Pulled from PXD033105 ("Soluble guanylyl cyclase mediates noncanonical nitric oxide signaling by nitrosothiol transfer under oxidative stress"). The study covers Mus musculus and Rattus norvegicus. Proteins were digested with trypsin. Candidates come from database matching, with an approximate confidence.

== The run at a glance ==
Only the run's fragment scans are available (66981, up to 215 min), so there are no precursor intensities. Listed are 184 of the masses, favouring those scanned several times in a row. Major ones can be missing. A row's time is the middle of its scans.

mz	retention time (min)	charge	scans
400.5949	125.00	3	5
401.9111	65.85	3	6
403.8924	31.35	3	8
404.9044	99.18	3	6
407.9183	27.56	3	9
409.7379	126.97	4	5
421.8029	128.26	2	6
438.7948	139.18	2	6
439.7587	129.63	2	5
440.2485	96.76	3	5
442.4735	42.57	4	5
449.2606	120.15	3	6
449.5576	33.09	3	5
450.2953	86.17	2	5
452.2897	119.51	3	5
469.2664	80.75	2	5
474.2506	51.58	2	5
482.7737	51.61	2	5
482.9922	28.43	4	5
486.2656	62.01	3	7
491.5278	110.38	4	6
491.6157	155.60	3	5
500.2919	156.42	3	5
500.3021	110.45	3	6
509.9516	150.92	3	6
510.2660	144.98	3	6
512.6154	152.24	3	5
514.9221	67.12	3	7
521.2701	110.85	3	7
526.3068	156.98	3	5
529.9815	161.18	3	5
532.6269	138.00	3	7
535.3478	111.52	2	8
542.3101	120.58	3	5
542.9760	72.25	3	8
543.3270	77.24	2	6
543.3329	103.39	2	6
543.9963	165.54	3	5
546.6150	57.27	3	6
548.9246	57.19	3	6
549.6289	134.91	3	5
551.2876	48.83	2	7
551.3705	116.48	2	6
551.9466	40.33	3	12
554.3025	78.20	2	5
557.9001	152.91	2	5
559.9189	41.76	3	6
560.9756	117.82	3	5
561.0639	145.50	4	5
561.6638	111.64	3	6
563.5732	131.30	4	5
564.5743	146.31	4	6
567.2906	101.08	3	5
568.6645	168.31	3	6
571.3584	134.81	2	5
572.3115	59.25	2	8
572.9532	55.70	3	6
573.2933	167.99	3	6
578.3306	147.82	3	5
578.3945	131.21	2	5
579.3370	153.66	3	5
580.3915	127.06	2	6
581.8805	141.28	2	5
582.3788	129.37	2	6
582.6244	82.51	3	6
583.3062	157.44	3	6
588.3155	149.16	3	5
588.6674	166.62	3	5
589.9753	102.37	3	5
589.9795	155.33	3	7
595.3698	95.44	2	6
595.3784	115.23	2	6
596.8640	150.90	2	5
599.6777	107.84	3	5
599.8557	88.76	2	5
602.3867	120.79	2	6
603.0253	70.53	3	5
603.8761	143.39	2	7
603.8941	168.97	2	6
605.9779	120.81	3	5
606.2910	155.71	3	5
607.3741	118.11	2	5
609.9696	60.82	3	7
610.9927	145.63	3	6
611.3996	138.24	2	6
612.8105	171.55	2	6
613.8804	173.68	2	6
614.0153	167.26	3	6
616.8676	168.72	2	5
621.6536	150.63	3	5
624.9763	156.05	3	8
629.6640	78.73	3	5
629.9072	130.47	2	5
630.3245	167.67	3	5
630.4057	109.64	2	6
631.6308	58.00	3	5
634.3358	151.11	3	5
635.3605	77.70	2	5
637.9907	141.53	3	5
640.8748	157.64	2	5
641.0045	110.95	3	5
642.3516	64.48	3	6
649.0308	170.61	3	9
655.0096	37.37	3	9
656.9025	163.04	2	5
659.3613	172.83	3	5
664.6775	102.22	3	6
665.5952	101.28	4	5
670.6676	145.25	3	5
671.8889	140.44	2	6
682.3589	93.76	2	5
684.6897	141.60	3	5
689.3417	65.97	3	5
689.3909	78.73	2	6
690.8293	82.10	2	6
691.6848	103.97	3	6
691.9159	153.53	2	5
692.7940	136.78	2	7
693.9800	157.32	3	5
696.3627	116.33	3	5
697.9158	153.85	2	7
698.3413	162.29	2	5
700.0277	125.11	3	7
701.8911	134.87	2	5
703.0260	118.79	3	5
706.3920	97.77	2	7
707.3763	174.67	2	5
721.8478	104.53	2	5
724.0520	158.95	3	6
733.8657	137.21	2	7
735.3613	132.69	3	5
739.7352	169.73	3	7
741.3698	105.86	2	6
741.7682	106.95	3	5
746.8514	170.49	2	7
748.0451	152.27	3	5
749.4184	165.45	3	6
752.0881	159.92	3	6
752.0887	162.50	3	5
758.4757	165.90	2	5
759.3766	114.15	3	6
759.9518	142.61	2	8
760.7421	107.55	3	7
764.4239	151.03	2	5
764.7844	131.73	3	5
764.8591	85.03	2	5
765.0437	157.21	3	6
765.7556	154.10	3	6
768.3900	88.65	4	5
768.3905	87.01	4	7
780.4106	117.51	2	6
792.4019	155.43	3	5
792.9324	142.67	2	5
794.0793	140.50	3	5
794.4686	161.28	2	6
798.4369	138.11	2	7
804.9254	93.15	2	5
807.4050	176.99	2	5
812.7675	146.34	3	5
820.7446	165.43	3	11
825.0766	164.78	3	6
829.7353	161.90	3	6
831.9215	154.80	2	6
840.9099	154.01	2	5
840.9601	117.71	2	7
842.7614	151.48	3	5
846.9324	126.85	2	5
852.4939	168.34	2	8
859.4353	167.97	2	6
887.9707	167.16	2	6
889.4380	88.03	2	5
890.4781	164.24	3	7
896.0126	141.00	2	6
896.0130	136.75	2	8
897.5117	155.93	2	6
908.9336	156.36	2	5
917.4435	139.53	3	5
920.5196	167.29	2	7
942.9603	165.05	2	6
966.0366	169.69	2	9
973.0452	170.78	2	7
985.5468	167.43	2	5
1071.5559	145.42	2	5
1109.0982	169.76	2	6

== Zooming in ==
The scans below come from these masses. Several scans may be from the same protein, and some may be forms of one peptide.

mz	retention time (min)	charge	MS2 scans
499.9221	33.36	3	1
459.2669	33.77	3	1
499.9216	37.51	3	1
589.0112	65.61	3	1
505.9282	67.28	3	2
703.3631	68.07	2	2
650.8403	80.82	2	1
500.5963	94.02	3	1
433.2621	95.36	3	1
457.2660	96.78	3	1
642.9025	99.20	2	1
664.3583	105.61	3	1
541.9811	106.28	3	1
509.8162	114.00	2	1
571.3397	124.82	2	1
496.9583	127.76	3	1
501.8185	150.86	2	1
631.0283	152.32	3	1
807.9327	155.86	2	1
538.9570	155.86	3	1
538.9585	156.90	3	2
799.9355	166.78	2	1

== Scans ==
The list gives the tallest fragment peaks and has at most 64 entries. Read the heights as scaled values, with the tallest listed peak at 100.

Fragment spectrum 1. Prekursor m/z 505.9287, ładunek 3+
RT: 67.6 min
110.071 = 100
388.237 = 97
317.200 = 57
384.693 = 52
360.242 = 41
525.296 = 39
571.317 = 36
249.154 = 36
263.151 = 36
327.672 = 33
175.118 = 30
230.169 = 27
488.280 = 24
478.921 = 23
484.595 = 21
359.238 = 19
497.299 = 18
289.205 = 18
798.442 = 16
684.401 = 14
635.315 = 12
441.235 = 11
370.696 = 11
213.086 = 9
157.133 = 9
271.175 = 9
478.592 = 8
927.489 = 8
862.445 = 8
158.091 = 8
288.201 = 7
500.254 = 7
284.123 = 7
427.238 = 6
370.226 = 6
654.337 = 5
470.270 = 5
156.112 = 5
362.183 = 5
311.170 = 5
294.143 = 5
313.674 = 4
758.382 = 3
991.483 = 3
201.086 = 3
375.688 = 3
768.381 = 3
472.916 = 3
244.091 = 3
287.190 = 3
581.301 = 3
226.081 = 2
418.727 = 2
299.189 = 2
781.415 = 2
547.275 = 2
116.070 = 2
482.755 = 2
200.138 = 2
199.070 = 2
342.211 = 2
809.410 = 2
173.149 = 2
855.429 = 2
Best match: [TMT6plex]-SAHENLM[Oxidation]EAIR (high)
From: Leiomodin-2 (Lmod2, A1A5Q0, Rattus norvegicus)
Ions assigned: 110.071 = Imm-H, 158.091 = y1-17, 175.118 = y1, 201.086 = EA internal, 226.081 = EN-18 internal, 230.169 = whole tag, 244.091 = EN internal, 263.151 = b3^2, 271.175 = y2-17, 288.201 = y2, 289.205 = a1, 317.200 = b1, 327.672 = b4^2, 342.211 = y3-17, 359.238 = y3, 360.242 = a2, 370.226 = b2-18, 375.688 = b5-18^2, 384.693 = b5^2, 388.237 = b2, 441.235 = b6^2, 470.270 = y4-18, 484.595 = precursor-64^3, 488.280 = y4, 497.299 = a3, 500.254 = precursor-17^3, 525.296 = b3, 571.317 = y5-64, 635.315 = y5, 654.337 = b4, 684.401 = y6-64, 768.381 = b5, 798.442 = y7-64, 862.445 = y7, 927.489 = y8-64, 991.483 = y8

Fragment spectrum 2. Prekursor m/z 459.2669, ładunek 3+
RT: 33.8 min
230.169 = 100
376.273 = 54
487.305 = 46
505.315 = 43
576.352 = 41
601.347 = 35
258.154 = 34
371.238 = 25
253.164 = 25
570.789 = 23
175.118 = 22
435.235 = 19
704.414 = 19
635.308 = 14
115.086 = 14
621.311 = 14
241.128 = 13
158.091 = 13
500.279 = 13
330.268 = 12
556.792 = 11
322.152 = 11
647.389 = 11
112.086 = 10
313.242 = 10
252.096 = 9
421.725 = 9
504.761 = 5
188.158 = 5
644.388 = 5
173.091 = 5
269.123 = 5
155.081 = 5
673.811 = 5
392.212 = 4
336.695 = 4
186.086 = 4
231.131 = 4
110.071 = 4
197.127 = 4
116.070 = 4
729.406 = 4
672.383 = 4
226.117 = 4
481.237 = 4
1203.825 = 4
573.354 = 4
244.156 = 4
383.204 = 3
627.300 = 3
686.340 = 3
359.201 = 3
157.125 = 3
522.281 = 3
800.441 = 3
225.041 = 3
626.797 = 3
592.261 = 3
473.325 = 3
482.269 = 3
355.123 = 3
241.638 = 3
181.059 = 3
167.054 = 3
Best match: K[TMT6plex]ENAGAAEK[TMT6plex] (fairly high)
From: Insulin-like growth factor 2 mRNA-binding protein 1 (Igf2bp1, Q8CGX0, Rattus norvegicus)
Ions assigned: 230.169 = whole tag, 244.156 = b2^2, 253.164 = y2^2, 330.268 = a1, 336.695 = b4^2, 376.273 = y1, 392.212 = b6-17^2, 487.305 = b2, 505.315 = y2, 573.354 = a3, 576.352 = y3, 601.347 = b3, 644.388 = a4, 647.389 = y4, 672.383 = b4, 704.414 = y5, 729.406 = b5, 800.441 = b6

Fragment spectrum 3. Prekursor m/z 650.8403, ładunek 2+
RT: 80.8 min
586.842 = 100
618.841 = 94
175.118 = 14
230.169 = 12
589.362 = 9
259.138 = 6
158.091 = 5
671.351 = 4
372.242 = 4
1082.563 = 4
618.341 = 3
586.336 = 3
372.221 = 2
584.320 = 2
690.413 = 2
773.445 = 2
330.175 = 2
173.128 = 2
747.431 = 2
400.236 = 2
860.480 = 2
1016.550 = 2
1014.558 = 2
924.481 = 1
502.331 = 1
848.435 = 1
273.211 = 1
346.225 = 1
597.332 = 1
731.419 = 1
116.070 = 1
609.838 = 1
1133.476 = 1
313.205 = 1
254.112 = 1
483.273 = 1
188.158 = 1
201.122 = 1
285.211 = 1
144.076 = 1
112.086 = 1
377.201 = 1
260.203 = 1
Best match: [TMT6plex]-M[Oxidation]SM[Oxidation]TSILTR (fairly high)
From: Leiomodin-2 (Lmod2, A1A5Q0, Rattus norvegicus)
Ions assigned: 112.086 = Imm-R-17, 158.091 = y1-17, 175.118 = y1, 230.169 = whole tag, 259.138 = y2-17, 372.221 = y3-17, 377.201 = b1, 400.236 = b2-64, 502.331 = y4, 589.362 = y5, 618.841 = precursor-64^2, 690.413 = y6, 773.445 = y7-64, 848.435 = b6-64, 860.480 = y8-64, 924.481 = y8

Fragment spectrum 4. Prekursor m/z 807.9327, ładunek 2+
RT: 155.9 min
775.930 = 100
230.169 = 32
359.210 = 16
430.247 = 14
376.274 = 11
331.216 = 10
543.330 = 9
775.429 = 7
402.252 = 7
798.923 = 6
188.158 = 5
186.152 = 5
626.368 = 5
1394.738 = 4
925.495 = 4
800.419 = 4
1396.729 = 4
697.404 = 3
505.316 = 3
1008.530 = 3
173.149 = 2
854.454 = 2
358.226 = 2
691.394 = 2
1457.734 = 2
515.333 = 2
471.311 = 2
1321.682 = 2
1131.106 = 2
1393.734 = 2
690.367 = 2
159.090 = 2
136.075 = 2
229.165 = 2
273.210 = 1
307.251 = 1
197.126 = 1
Best match: [TMT6plex]-EALM[Oxidation]AYWEK[TMT6plex] (high)
From: Leiomodin-2 (Lmod2, A1A5Q0, Rattus norvegicus)
Ions assigned: 136.075 = Imm-Y, 159.090 = Imm-W, 230.169 = whole tag, 331.216 = a1, 359.210 = b1, 376.274 = y1, 402.252 = a2, 430.247 = b2, 505.316 = y2, 515.333 = a3, 543.330 = b3, 626.368 = b4-64, 690.367 = b4, 691.394 = y3, 697.404 = b5-64, 775.930 = precursor-64^2, 798.923 = precursor-18^2, 854.454 = y4, 925.495 = y5, 1008.530 = y6-64

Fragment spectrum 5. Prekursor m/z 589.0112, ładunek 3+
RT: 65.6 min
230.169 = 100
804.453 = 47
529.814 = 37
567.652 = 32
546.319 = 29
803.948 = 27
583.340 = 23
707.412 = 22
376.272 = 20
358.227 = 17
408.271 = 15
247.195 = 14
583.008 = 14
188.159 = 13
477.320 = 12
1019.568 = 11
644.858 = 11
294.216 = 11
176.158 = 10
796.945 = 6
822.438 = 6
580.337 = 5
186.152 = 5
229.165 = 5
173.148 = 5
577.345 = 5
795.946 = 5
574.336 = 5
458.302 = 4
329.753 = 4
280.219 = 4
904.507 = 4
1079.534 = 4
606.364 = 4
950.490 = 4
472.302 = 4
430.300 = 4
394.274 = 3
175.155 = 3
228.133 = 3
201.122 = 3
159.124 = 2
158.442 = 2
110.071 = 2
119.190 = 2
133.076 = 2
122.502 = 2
Best match: [TMT6plex]-K[TMT6plex]VEQDTETK[TMT6plex] (high)
From: Insulin-like growth factor 2 mRNA-binding protein 1 (Igf2bp1, Q8CGX0, Rattus norvegicus)
Ions assigned: 230.169 = whole tag, 294.216 = b1^2, 376.272 = y1, 408.271 = b3^2, 472.302 = b4^2, 477.320 = y2, 529.814 = b5^2, 580.337 = b6^2, 583.008 = precursor-18^3, 583.340 = precursor-17^3, 606.364 = y3, 644.858 = b7^2, 707.412 = y4, 822.438 = y5, 950.490 = y6, 1079.534 = y7

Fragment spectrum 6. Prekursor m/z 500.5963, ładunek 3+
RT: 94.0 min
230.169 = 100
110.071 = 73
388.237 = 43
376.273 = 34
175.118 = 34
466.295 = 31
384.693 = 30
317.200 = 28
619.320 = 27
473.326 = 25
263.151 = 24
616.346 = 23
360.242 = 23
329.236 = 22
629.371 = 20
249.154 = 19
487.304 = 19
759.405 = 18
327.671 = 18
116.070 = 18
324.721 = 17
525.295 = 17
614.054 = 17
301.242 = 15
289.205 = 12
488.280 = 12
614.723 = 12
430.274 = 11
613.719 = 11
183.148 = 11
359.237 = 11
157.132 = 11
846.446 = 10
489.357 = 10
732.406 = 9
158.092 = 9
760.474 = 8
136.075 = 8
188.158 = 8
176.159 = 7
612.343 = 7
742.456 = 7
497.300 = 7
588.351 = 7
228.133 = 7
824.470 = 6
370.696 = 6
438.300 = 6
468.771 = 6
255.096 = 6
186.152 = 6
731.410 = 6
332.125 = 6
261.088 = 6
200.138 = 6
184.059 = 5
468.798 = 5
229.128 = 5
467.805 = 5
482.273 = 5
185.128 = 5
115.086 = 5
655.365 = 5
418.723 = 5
Relative to scan 1, this peptide measures about 16.00 Da lighter. Recurring here: that scan's b2, b3, b3^2, b4^2, b5^2, y1, y3 and y4. Moved by the same mass: that scan's y5 to 619.320, y7 to 846.446.
Best match: [TMT6plex]-SAHENLMEAIR (high)
From: Leiomodin-2 (Lmod2, A1A5Q0, Rattus norvegicus)
Ions assigned: 110.071 = Imm-H, 158.092 = y1-17, 175.118 = y1, 230.169 = whole tag, 263.151 = b3^2, 289.205 = a1, 317.200 = b1, 327.671 = b4^2, 332.125 = MEA internal, 359.237 = y3, 360.242 = a2, 384.693 = b5^2, 388.237 = b2, 488.280 = y4, 497.300 = a3, 525.295 = b3, 619.320 = y5, 732.406 = y6, 846.446 = y7

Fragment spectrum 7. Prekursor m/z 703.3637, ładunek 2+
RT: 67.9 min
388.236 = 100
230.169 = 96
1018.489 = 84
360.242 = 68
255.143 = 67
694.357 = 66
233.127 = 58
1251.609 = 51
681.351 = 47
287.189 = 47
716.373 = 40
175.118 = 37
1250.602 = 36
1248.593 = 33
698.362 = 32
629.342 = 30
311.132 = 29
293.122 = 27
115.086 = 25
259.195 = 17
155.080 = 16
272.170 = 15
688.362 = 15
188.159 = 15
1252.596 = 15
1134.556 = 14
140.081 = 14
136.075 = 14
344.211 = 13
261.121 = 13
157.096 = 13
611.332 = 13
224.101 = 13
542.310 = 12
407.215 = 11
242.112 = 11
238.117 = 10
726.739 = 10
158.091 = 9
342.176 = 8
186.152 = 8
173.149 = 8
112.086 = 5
Best match: [TMT6plex]-GTPGSSPYASPR (high)
From: Leiomodin-2 (Lmod2, A1A5Q0, Rattus norvegicus)
Ions assigned: 112.086 = Imm-R-17, 136.075 = Imm-Y, 155.080 = PG internal, 158.091 = y1-17, 175.118 = y1, 224.101 = PGS-18 internal, 230.169 = whole tag, 233.127 = PY-28 internal, 242.112 = PGS internal, 255.143 = y2-17, 259.195 = a1, 261.121 = PY internal, 272.170 = y2, 287.189 = b1, 342.176 = y3-17, 360.242 = a2, 388.236 = b2, 542.310 = b4, 611.332 = b5-18, 629.342 = b5, 694.357 = precursor-18^2, 698.362 = b6-18, 716.373 = b6, 1018.489 = y10, 1134.556 = b10

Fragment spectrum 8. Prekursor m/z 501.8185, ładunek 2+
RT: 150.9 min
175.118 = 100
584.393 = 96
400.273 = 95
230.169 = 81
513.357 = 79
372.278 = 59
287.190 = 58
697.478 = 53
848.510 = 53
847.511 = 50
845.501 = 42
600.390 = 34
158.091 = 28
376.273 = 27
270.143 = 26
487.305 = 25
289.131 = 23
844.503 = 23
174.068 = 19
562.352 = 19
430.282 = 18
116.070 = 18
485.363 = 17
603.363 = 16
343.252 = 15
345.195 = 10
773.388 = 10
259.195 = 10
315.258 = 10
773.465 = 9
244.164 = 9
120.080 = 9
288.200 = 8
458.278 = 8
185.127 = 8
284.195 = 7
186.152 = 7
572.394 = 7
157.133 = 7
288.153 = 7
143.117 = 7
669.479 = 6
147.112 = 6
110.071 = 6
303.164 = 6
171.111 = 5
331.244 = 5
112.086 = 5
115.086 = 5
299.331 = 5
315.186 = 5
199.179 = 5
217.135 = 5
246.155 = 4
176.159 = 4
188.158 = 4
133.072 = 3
Best match: [TMT6plex]-GILAIMR (fairly high)
From: Leiomodin-2 (Lmod2, A1A5Q0, Rattus norvegicus)
Ions assigned: 112.086 = Imm-R-17, 157.133 = LA-28 internal, 158.091 = y1-17, 175.118 = y1, 185.127 = LA internal, 230.169 = whole tag, 259.195 = a1, 287.190 = b1, 289.131 = y2-17, 372.278 = a2, 400.273 = b2, 485.363 = a3, 513.357 = b3, 584.393 = b4, 603.363 = y5, 669.479 = a5, 697.478 = b5

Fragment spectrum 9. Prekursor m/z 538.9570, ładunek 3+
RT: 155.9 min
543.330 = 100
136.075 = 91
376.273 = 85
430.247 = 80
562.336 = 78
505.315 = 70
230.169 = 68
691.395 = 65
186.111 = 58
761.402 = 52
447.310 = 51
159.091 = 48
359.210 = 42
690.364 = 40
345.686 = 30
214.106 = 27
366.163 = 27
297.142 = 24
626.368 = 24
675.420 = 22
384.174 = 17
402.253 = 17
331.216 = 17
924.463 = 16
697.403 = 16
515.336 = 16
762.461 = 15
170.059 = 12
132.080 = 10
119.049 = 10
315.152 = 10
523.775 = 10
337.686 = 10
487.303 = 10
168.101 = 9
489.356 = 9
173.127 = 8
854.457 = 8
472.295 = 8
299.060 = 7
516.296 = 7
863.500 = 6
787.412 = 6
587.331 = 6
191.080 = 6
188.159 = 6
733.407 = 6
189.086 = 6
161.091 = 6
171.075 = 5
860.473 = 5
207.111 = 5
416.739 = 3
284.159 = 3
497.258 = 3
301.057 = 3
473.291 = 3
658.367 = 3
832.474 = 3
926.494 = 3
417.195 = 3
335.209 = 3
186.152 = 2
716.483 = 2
The same neutral mass as scan 4, in a different charge state and at about the same time. Shared peaks include that scan's b1, b2, b3, b4, y1, y2, y3 and y4.
Best match: [TMT6plex]-EALM[Oxidation]AYWEK[TMT6plex] (high)
From: Leiomodin-2 (Lmod2, A1A5Q0, Rattus norvegicus)
Ions assigned: 136.075 = Imm-Y, 159.091 = Imm-W, 230.169 = whole tag, 331.216 = a1, 337.686 = y3-17^2, 359.210 = b1, 376.273 = y1, 402.253 = a2, 430.247 = b2, 487.303 = y2-18, 505.315 = y2, 515.336 = a3, 543.330 = b3, 626.368 = b4-64, 690.364 = b4, 691.395 = y3, 697.403 = b5-64, 733.407 = a5, 761.402 = b5, 854.457 = y4, 924.463 = b6

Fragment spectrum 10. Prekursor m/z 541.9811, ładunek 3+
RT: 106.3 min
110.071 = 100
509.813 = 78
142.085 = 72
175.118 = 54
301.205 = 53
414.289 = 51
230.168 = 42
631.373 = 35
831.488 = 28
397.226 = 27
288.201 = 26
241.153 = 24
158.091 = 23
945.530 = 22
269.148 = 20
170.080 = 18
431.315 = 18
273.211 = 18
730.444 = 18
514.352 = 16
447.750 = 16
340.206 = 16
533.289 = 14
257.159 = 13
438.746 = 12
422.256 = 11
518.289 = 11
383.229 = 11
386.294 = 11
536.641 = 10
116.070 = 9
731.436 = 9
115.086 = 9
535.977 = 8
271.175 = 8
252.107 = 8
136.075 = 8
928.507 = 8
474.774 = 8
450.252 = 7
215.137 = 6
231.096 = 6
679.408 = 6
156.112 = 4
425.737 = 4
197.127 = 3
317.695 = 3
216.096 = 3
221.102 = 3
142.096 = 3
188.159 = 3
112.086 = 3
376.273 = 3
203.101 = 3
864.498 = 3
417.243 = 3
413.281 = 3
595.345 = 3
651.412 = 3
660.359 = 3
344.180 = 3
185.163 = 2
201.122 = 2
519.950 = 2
Best match: [TMT6plex]-ALQHNTVLTELR (high)
From: Leiomodin-2 (Lmod2, A1A5Q0, Rattus norvegicus)
Ions assigned: 110.071 = Imm-H, 112.086 = Imm-R-17, 158.091 = y1-17, 175.118 = y1, 197.127 = LT-18 internal, 201.122 = TV internal, 203.101 = TE-28 internal, 215.137 = LT internal, 216.096 = NT internal, 230.168 = whole tag, 231.096 = TE internal, 252.107 = HN internal, 271.175 = y2-17, 273.211 = a1, 288.201 = y2, 301.205 = b1, 340.206 = b4^2, 344.180 = LTE internal, 386.294 = a2, 397.226 = b5^2, 414.289 = b2, 417.243 = y3, 438.746 = b6-18^2, 447.750 = b6^2, 514.352 = a3, 518.289 = y4, 533.289 = y9-17^2, 535.977 = precursor-18^3, 595.345 = b9-18^2, 631.373 = y5, 651.412 = a4, 660.359 = b10-17^2, 679.408 = b4, 730.444 = y6, 831.488 = y7, 928.507 = y8-17, 945.530 = y8

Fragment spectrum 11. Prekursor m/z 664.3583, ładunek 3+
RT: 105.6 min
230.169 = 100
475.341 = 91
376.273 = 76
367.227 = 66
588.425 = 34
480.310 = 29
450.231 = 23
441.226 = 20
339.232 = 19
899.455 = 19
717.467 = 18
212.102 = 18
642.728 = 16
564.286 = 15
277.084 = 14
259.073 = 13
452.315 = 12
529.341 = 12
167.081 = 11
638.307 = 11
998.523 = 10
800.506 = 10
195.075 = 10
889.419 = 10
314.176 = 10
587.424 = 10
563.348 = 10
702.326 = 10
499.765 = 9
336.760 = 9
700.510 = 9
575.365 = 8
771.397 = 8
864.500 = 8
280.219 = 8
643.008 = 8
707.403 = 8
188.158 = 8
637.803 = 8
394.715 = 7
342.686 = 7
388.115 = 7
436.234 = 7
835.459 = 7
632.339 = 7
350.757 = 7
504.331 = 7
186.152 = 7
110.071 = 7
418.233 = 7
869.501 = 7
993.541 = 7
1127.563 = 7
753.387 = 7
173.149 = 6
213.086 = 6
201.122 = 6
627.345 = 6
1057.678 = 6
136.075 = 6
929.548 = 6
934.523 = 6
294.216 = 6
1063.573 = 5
Best match: [TMT6plex]-HIM[Oxidation]GSQVEM[Oxidation]EIVK[TMT6plex] (high)
From: Leiomodin-2 (Lmod2, A1A5Q0, Rattus norvegicus)
Ions assigned: 110.071 = Imm-H, 230.169 = whole tag, 259.073 = EM[Oxidation]-18 internal, 277.084 = EM[Oxidation] internal, 314.176 = b3^2, 339.232 = a1, 342.686 = b4^2, 367.227 = b1, 376.273 = y1, 441.226 = b6-18^2, 450.231 = b6^2, 452.315 = a2, 475.341 = y2, 480.310 = b2, 499.765 = b7^2, 563.348 = b3-64, 564.286 = b8^2, 588.425 = y3, 627.345 = b3, 637.803 = b9^2, 638.307 = b9^2 M+1, 702.326 = b10^2, 707.403 = b5-64, 717.467 = y4, 753.387 = b5-18, 771.397 = b5, 800.506 = y5-64, 835.459 = b6-64, 864.500 = y5, 899.455 = b6, 929.548 = y6-64, 934.523 = b7-64, 993.541 = y6, 998.523 = b7, 1063.573 = b8-64, 1127.563 = b8

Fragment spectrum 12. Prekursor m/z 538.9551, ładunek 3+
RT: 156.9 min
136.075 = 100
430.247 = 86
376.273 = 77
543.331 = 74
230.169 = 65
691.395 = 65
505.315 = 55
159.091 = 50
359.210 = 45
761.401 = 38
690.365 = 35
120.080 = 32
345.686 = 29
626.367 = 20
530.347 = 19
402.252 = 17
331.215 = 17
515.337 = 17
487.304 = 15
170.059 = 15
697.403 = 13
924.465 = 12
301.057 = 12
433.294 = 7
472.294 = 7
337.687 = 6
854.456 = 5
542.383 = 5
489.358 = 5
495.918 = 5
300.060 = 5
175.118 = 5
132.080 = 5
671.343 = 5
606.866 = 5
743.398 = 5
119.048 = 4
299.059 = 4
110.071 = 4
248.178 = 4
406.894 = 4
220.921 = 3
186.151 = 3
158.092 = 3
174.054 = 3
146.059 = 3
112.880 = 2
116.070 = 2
Same precursor as scan 9. Recurring here: that scan's b3, b4, b5, b6, y1, y2, y3 and y4.
Best match: [TMT6plex]-EALM[Oxidation]AYWEK[TMT6plex] (high)
From: Leiomodin-2 (Lmod2, A1A5Q0, Rattus norvegicus)
Ions assigned: 136.075 = Imm-Y, 159.091 = Imm-W, 230.169 = whole tag, 331.215 = a1, 337.687 = y3-17^2, 359.210 = b1, 376.273 = y1, 402.252 = a2, 430.247 = b2, 487.304 = y2-18, 505.315 = y2, 515.337 = a3, 543.331 = b3, 626.367 = b4-64, 690.365 = b4, 691.395 = y3, 697.403 = b5-64, 743.398 = b5-18, 761.401 = b5, 854.456 = y4, 924.465 = b6

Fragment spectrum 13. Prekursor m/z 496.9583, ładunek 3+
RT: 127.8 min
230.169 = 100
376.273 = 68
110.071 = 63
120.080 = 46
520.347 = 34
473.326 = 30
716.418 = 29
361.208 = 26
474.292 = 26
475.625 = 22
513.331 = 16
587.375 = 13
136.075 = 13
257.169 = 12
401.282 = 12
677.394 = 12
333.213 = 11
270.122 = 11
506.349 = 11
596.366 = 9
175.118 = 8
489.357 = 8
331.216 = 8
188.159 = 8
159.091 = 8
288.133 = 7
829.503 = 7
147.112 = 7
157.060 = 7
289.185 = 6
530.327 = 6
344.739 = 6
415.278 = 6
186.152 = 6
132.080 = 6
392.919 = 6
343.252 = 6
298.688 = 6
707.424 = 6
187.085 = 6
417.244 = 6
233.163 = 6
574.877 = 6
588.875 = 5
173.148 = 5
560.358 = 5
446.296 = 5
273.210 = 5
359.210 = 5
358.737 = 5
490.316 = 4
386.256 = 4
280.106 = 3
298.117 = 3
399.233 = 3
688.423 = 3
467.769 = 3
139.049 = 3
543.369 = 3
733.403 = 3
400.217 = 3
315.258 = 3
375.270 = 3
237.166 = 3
Best match: [TMT6plex]-MILEIM[Oxidation]HK[TMT6plex] (high)
From: Insulin-like growth factor 2 mRNA-binding protein 1 (Igf2bp1, Q8CGX0, Rattus norvegicus)
Ions assigned: 110.071 = Imm-H, 230.169 = whole tag, 257.169 = y2^2, 333.213 = a1, 361.208 = b1, 376.273 = y1, 446.296 = a2, 474.292 = b2, 475.625 = precursor-64^3, 513.331 = y2, 587.375 = b3, 596.366 = y3-64, 688.423 = a4, 716.418 = b4, 829.503 = b5

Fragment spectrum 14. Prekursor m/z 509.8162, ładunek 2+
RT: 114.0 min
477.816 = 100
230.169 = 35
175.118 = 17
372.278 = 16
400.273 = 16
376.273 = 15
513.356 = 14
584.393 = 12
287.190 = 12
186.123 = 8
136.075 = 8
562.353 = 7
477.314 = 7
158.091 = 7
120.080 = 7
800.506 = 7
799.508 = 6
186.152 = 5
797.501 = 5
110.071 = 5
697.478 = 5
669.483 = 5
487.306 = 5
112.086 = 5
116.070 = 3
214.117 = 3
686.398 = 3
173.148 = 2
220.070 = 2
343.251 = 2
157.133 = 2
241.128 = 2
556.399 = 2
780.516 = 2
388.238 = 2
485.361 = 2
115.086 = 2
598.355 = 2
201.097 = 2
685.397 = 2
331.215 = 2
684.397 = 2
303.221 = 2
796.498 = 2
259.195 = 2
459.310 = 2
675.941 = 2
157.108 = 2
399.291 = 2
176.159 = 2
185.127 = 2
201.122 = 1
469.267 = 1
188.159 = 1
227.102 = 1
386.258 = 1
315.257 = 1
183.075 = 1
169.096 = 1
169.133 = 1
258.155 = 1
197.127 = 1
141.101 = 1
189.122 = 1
Relative to scan 8, the neutral mass is about 16.00 Da heavier. Recurring here: scan 8's b1, b2, b3, b4, b5 and y1.
Best match: [TMT6plex]-GILAIM[Oxidation]R (high)
From: Leiomodin-2 (Lmod2, A1A5Q0, Rattus norvegicus)
Ions assigned: 112.086 = Imm-R-17, 157.108 = y1-18, 158.091 = y1-17, 175.118 = y1, 230.169 = whole tag, 258.155 = y2-64, 259.195 = a1, 287.190 = b1, 372.278 = a2, 400.273 = b2, 477.816 = precursor-64^2, 485.361 = a3, 513.356 = b3, 556.399 = a4, 584.393 = b4, 669.483 = a5, 697.478 = b5, 780.516 = b6-64

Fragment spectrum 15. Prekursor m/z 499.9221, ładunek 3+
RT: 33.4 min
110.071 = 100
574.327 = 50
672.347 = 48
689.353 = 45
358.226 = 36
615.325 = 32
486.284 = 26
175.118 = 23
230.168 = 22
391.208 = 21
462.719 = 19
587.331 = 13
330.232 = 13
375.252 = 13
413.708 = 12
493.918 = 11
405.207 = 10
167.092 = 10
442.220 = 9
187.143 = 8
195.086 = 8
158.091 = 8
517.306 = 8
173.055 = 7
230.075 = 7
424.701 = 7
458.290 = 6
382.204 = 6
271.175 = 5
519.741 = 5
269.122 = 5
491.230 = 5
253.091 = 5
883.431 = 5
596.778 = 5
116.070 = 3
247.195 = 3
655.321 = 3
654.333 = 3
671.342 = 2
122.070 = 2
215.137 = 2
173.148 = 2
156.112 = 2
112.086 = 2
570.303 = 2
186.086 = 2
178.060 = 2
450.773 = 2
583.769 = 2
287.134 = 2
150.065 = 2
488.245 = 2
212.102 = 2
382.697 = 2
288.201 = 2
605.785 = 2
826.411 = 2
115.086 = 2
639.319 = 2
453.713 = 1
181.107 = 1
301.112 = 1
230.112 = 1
Best match: [TMT6plex]-QQEGHDGGATLR (high)
From: Leiomodin-2 (Lmod2, A1A5Q0, Rattus norvegicus)
Ions assigned: 110.071 = Imm-H, 112.086 = Imm-R-17, 158.091 = y1-17, 167.092 = GH-28 internal, 173.055 = DG internal, 175.118 = y1, 186.086 = GGA internal, 187.143 = TL-28 internal, 195.086 = GH internal, 212.102 = GAT-18 internal, 215.137 = TL internal, 230.075 = DGG internal, 230.112 = GAT internal, 230.168 = whole tag, 253.091 = HD internal, 271.175 = y2-17, 287.134 = GGAT internal, 288.201 = y2, 301.112 = DGGA internal, 330.232 = a1, 358.226 = b1, 405.207 = b5^2, 413.708 = y8^2, 442.220 = y9^2, 453.713 = b6-18^2, 458.290 = a2, 462.719 = b6^2, 486.284 = b2, 491.230 = b7^2, 493.918 = precursor-18^3, 517.306 = y5, 519.741 = b8^2, 574.327 = y6, 587.331 = a3, 596.778 = b10-18^2, 605.785 = b10^2, 615.325 = b3, 654.333 = b4-18, 655.321 = b4-17, 671.342 = y7-18, 672.347 = b4, 689.353 = y7, 826.411 = y8, 883.431 = y9

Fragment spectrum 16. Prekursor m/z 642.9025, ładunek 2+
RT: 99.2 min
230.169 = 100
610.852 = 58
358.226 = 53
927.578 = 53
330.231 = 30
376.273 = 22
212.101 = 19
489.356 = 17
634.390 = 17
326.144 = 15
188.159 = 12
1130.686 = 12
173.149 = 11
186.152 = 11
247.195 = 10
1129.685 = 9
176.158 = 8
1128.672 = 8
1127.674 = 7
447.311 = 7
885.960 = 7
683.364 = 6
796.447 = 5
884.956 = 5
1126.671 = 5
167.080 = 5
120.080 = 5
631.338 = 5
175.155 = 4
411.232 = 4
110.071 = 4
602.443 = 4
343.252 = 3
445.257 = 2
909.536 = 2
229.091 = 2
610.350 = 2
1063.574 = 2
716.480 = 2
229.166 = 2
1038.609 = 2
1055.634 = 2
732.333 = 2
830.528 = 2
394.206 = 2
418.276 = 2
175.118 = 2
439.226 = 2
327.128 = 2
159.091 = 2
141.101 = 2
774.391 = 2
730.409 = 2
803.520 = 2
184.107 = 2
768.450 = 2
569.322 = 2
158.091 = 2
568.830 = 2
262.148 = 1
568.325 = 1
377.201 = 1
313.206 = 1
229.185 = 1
Best match: [TMT6plex]-QPNNILK[TMT6plex] (high)
From: Leiomodin-2 (Lmod2, A1A5Q0, Rattus norvegicus)
Ions assigned: 230.169 = whole tag, 326.144 = PNN internal, 330.231 = a1, 358.226 = b1, 376.273 = y1, 439.226 = PNNI internal, 489.356 = y2, 569.322 = b3, 602.443 = y3, 634.390 = precursor-17^2, 683.364 = b4, 716.480 = y4, 768.450 = a5, 796.447 = b5, 830.528 = y5, 909.536 = b6, 927.578 = y6

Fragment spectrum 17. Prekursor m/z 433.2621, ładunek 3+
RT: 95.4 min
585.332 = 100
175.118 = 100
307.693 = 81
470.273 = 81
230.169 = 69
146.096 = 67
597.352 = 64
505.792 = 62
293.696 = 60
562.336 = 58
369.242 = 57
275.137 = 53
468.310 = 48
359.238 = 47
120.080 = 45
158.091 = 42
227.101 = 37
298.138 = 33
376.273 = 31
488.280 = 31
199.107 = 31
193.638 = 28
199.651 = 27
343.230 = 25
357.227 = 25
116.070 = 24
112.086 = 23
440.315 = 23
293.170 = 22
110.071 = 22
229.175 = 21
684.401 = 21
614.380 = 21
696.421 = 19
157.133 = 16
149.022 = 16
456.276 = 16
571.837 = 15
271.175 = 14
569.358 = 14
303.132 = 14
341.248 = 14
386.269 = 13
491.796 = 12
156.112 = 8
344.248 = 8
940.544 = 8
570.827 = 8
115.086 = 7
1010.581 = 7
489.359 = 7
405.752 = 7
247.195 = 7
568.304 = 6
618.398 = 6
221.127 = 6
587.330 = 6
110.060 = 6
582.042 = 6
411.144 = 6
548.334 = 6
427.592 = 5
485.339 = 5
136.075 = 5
Best match: [TMT6plex]-RVEVPEALR (high)
From: Leiomodin-2 (Lmod2, A1A5Q0, Rattus norvegicus)
Ions assigned: 112.086 = Imm-R-17, 158.091 = y1-17, 175.118 = y1, 193.638 = b1^2, 199.107 = PE-28 internal, 227.101 = PE internal, 230.169 = whole tag, 271.175 = y2-17, 293.170 = y5^2, 298.138 = PEA internal, 307.693 = b3^2, 357.227 = b4^2, 359.238 = y3, 386.269 = b1, 405.752 = b5^2, 468.310 = b2-17, 470.273 = b6^2, 485.339 = b2, 488.280 = y4, 505.792 = b7^2, 562.336 = b8^2, 568.304 = y5-17, 585.332 = y5, 597.352 = b3-17, 614.380 = b3, 684.401 = y6, 696.421 = b4-17, 1010.581 = b7

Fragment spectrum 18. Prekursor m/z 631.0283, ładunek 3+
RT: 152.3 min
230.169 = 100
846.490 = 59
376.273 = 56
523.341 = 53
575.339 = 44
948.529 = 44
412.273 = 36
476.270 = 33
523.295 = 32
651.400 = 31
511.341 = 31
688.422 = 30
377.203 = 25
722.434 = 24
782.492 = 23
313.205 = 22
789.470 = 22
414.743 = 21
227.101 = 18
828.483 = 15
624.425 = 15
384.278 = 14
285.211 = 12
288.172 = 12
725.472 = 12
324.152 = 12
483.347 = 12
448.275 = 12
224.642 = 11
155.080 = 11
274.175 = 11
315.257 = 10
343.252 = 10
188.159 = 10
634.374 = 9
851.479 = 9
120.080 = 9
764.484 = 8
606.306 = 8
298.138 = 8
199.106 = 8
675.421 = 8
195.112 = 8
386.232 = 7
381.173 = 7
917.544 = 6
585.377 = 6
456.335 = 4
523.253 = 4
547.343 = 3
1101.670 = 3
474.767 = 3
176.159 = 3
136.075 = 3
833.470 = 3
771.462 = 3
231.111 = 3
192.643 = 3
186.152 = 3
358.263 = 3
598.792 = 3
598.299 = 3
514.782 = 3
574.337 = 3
Best match: [TMT6plex]-M[Oxidation]VVITGPPEAQFK[TMT6plex] (high)
From: Insulin-like growth factor 2 mRNA-binding protein 1 (Igf2bp1, Q8CGX0, Rattus norvegicus)
Ions assigned: 120.080 = Imm-F, 155.080 = GP internal, 195.112 = PP internal, 199.106 = PE-28 internal, 227.101 = PE internal, 230.169 = whole tag, 298.138 = PEA internal, 324.152 = PPE internal, 358.263 = y1-18, 376.273 = y1, 377.203 = b1, 381.173 = GPPE internal, 412.273 = b2-64, 448.275 = a2, 474.767 = y6^2, 476.270 = b2, 511.341 = b3-64, 514.782 = y7-17^2, 523.295 = y7^2, 523.341 = y2, 547.343 = a3, 575.339 = b3, 624.425 = b4-64, 634.374 = y3-17, 651.400 = y3, 688.422 = b4, 722.434 = y4, 725.472 = b5-64, 771.462 = b5-18, 782.492 = b6-64, 789.470 = b5, 828.483 = b6-18, 833.470 = y5-18, 846.490 = b6, 851.479 = y5, 948.529 = y6

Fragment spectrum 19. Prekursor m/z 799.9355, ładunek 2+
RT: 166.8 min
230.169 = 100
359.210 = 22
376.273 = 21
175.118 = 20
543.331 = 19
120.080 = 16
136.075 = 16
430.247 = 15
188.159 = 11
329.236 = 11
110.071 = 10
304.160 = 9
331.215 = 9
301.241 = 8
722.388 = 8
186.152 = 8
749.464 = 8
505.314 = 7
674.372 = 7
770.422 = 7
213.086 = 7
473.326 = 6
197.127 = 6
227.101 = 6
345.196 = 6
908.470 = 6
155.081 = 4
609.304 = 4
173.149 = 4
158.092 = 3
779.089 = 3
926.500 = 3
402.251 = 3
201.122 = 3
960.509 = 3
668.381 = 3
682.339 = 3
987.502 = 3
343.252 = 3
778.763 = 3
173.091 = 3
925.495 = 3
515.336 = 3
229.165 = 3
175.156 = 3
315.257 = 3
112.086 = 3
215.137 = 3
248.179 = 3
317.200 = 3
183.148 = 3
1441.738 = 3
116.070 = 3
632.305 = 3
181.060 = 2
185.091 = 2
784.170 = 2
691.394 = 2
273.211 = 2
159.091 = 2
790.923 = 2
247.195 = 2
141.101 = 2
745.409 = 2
Relative to scan 12, the neutral mass is about 15.99 Da lighter. Recurring here: that scan's b1, b2, b3, y1, y2 and y3. Moved by the same mass: scan 12's b4 to 674.372, b5 to 745.409, b6 to 908.470.
Best match: [TMT6plex]-EALMAYWEK[TMT6plex] (high)
From: Leiomodin-2 (Lmod2, A1A5Q0, Rattus norvegicus)
Ions assigned: 136.075 = Imm-Y, 159.091 = Imm-W, 230.169 = whole tag, 331.215 = a1, 359.210 = b1, 376.273 = y1, 402.251 = a2, 430.247 = b2, 505.314 = y2, 515.336 = a3, 543.331 = b3, 674.372 = b4, 691.394 = y3, 745.409 = b5, 790.923 = precursor-18^2, 908.470 = b6, 925.495 = y5, 926.500 = y5 M+1

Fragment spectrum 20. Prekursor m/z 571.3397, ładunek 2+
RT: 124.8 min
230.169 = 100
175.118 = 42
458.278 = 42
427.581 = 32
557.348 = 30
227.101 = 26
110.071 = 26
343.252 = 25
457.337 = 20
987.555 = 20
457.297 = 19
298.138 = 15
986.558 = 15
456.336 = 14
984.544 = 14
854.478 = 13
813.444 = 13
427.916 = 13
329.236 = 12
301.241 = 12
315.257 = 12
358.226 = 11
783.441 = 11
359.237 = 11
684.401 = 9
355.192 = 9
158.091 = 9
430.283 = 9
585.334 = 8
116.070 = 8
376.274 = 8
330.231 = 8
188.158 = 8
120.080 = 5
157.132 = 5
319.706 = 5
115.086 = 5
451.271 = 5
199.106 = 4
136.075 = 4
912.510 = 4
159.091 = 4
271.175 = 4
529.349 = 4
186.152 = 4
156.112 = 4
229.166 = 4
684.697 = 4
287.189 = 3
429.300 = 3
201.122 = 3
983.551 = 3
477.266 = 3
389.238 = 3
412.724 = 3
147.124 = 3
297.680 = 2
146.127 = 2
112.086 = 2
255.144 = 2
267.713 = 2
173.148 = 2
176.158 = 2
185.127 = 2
Compared with scan 17, the neutral mass is about 156.10 Da lighter. The peaks in common include that scan's y1, y3, y5 and y6. Shifted by that mass: scan 17's b2 to 329.236 (b1 here), b3 to 458.278 (b2 here), b7 to 854.478 (b6 here).
Best match: [TMT6plex]-VEVPEALR (high)
From: Leiomodin-2 (Lmod2, A1A5Q0, Rattus norvegicus)
Ions assigned: 112.086 = Imm-R-17, 158.091 = y1-17, 175.118 = y1, 230.169 = whole tag, 271.175 = y2-17, 298.138 = PEA internal, 301.241 = a1, 329.236 = b1, 359.237 = y3, 430.283 = a2, 458.278 = b2, 529.349 = a3, 557.348 = b3, 585.334 = y5, 684.401 = y6, 783.441 = b5, 813.444 = y7, 854.478 = b6

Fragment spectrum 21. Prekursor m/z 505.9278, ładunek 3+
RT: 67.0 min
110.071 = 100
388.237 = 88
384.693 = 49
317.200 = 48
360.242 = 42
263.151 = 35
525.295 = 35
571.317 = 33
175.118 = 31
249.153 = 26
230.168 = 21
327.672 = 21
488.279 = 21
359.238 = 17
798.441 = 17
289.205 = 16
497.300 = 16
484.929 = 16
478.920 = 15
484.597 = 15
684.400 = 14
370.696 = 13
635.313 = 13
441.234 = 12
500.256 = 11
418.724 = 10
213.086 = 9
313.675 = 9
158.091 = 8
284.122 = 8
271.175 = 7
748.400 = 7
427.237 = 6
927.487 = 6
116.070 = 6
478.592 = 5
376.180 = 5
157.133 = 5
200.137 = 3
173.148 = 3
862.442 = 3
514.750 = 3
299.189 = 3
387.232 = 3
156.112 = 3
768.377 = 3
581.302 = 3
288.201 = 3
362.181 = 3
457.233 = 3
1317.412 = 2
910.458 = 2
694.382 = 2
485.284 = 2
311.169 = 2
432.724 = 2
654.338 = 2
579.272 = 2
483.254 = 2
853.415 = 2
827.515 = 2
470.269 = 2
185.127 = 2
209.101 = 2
Same precursor as scan 1. The peaks in common include that scan's b5^2, b6^2, y1, y2, y3, y4, y5 and y7.
Best match: [TMT6plex]-SAHENLM[Oxidation]EAIR (high)
From: Leiomodin-2 (Lmod2, A1A5Q0, Rattus norvegicus)
Ions assigned: 110.071 = Imm-H, 157.133 = AI-28 internal, 158.091 = y1-17, 175.118 = y1, 185.127 = AI internal, 209.101 = AH internal, 230.168 = whole tag, 263.151 = b3^2, 271.175 = y2-17, 288.201 = y2, 289.205 = a1, 317.200 = b1, 327.672 = b4^2, 359.238 = y3, 360.242 = a2, 376.180 = b5-17^2, 384.693 = b5^2, 388.237 = b2, 432.724 = b6-17^2, 441.234 = b6^2, 470.269 = y4-18, 484.597 = precursor-64^3, 484.929 = precursor-64^3 M+1, 488.279 = y4, 497.300 = a3, 500.256 = precursor-17^3, 514.750 = b7^2, 525.295 = b3, 571.317 = y5-64, 579.272 = b8^2, 635.313 = y5, 654.338 = b4, 684.400 = y6-64, 748.400 = y6, 768.377 = b5, 798.441 = y7-64, 862.442 = y7, 927.487 = y8-64

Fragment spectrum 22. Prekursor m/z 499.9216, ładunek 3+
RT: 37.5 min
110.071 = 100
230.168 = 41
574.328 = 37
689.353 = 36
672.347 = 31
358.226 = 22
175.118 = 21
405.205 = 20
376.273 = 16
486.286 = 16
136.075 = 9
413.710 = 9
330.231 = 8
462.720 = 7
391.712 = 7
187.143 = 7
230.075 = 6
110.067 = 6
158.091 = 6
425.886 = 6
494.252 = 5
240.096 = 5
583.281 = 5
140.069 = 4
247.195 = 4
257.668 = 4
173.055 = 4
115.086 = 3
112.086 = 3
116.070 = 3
The same precursor as scan 15, but 4 min later. Shared peaks include scan 15's b2, b4, b5^2, b6^2, y1, y6, y7 and y8^2.
Best match: [TMT6plex]-QQEGHDGGATLR (high)
From: Leiomodin-2 (Lmod2, A1A5Q0, Rattus norvegicus)
Ions assigned: 110.071 = Imm-H, 112.086 = Imm-R-17, 158.091 = y1-17, 173.055 = DG internal, 175.118 = y1, 230.075 = DGG internal, 230.168 = whole tag, 330.231 = a1, 358.226 = b1, 405.205 = b5^2, 413.710 = y8^2, 462.720 = b6^2, 486.286 = b2, 574.328 = y6, 672.347 = b4, 689.353 = y7

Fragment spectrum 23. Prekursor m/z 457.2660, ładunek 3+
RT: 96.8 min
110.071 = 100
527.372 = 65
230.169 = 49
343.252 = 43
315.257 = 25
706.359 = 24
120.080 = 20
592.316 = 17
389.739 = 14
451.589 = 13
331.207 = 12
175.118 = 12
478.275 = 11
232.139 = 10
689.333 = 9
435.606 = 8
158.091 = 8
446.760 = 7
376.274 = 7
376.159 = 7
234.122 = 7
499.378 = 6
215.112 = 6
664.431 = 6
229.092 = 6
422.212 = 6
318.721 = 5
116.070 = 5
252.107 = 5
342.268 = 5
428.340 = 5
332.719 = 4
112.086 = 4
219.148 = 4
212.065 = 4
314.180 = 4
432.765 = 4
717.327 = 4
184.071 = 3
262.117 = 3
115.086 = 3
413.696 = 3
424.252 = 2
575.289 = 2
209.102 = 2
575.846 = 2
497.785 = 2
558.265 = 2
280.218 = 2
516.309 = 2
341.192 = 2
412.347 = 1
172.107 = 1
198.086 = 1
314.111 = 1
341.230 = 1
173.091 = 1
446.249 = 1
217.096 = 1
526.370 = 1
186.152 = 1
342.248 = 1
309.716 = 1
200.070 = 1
Best match: [TMT6plex]-ILAHNNFVGR (high)
From: Insulin-like growth factor 2 mRNA-binding protein 1 (Igf2bp1, Q8CGX0, Rattus norvegicus) (or a close relative)
Ions assigned: 110.071 = Imm-H, 112.086 = Imm-R-17, 120.080 = Imm-F, 158.091 = y1-17, 175.118 = y1, 209.102 = AH internal, 215.112 = y2-17, 229.092 = NN internal, 230.169 = whole tag, 232.139 = y2, 234.122 = NF-28 internal, 252.107 = HN internal, 262.117 = NF internal, 314.180 = y3-17, 315.257 = a1, 331.207 = y3, 332.719 = b4^2, 343.252 = b1, 376.159 = NNF internal, 389.739 = b5^2, 413.696 = y7-17^2, 422.212 = y7^2, 428.340 = a2, 446.760 = b6^2, 451.589 = precursor-17^3, 478.275 = y4, 499.378 = a3, 527.372 = b3, 575.289 = y5-17, 592.316 = y5, 664.431 = b4, 689.333 = y6-17, 706.359 = y6

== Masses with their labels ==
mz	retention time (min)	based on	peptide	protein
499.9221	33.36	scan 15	[TMT6plex]-QQEGHDGGATLR	Lmod2
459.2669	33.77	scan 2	K[TMT6plex]ENAGAAEK[TMT6plex]	Igf2bp1
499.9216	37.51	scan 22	[TMT6plex]-QQEGHDGGATLR	Lmod2
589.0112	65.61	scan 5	[TMT6plex]-K[TMT6plex]VEQDTETK[TMT6plex]	Igf2bp1
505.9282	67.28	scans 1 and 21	[TMT6plex]-SAHENLM[Oxidation]EAIR	Lmod2
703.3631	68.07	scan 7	[TMT6plex]-GTPGSSPYASPR	Lmod2
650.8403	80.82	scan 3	[TMT6plex]-M[Oxidation]SM[Oxidation]TSILTR	Lmod2
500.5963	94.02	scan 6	[TMT6plex]-SAHENLMEAIR	Lmod2
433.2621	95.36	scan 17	[TMT6plex]-RVEVPEALR	Lmod2
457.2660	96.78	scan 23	[TMT6plex]-ILAHNNFVGR	Igf2bp1 (or a close relative)
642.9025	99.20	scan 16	[TMT6plex]-QPNNILK[TMT6plex]	Lmod2
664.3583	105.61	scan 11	[TMT6plex]-HIM[Oxidation]GSQVEM[Oxidation]EIVK[TMT6plex]	Lmod2
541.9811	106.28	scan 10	[TMT6plex]-ALQHNTVLTELR	Lmod2
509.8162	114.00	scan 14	[TMT6plex]-GILAIM[Oxidation]R	Lmod2
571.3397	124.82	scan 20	[TMT6plex]-VEVPEALR	Lmod2
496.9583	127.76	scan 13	[TMT6plex]-MILEIM[Oxidation]HK[TMT6plex]	Igf2bp1
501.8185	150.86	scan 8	[TMT6plex]-GILAIMR	Lmod2
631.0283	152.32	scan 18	[TMT6plex]-M[Oxidation]VVITGPPEAQFK[TMT6plex]	Igf2bp1
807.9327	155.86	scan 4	[TMT6plex]-EALM[Oxidation]AYWEK[TMT6plex]	Lmod2
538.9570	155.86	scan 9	[TMT6plex]-EALM[Oxidation]AYWEK[TMT6plex]	Lmod2
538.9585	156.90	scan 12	[TMT6plex]-EALM[Oxidation]AYWEK[TMT6plex]	Lmod2
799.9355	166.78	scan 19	[TMT6plex]-EALMAYWEK[TMT6plex]	Lmod2

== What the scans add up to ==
- Scans 1, 3, 4, 6, 7, 8, 9, 10, 11, 12, 14, 15, 16, 17, 19, 20, 21 and 22: 11 peptides of Leiomodin-2 (Lmod2, A1A5Q0, Rattus norvegicus). These scans cover residues 67-75, 290-308, 314-326, 348-356, 371-382, 389-400, 490-496, 522-532 and 541-549 of its 549 residues.
- Scans 2, 5, 13, 18 and 23: 5 peptides of Insulin-like growth factor 2 mRNA-binding protein 1 (Igf2bp1, Q8CGX0, Rattus norvegicus). These scans cover residues 234-242, 259-266, 281-290, 301-309 and 453-465 of its 577 residues. 1 of the peptides could also come from a close relative.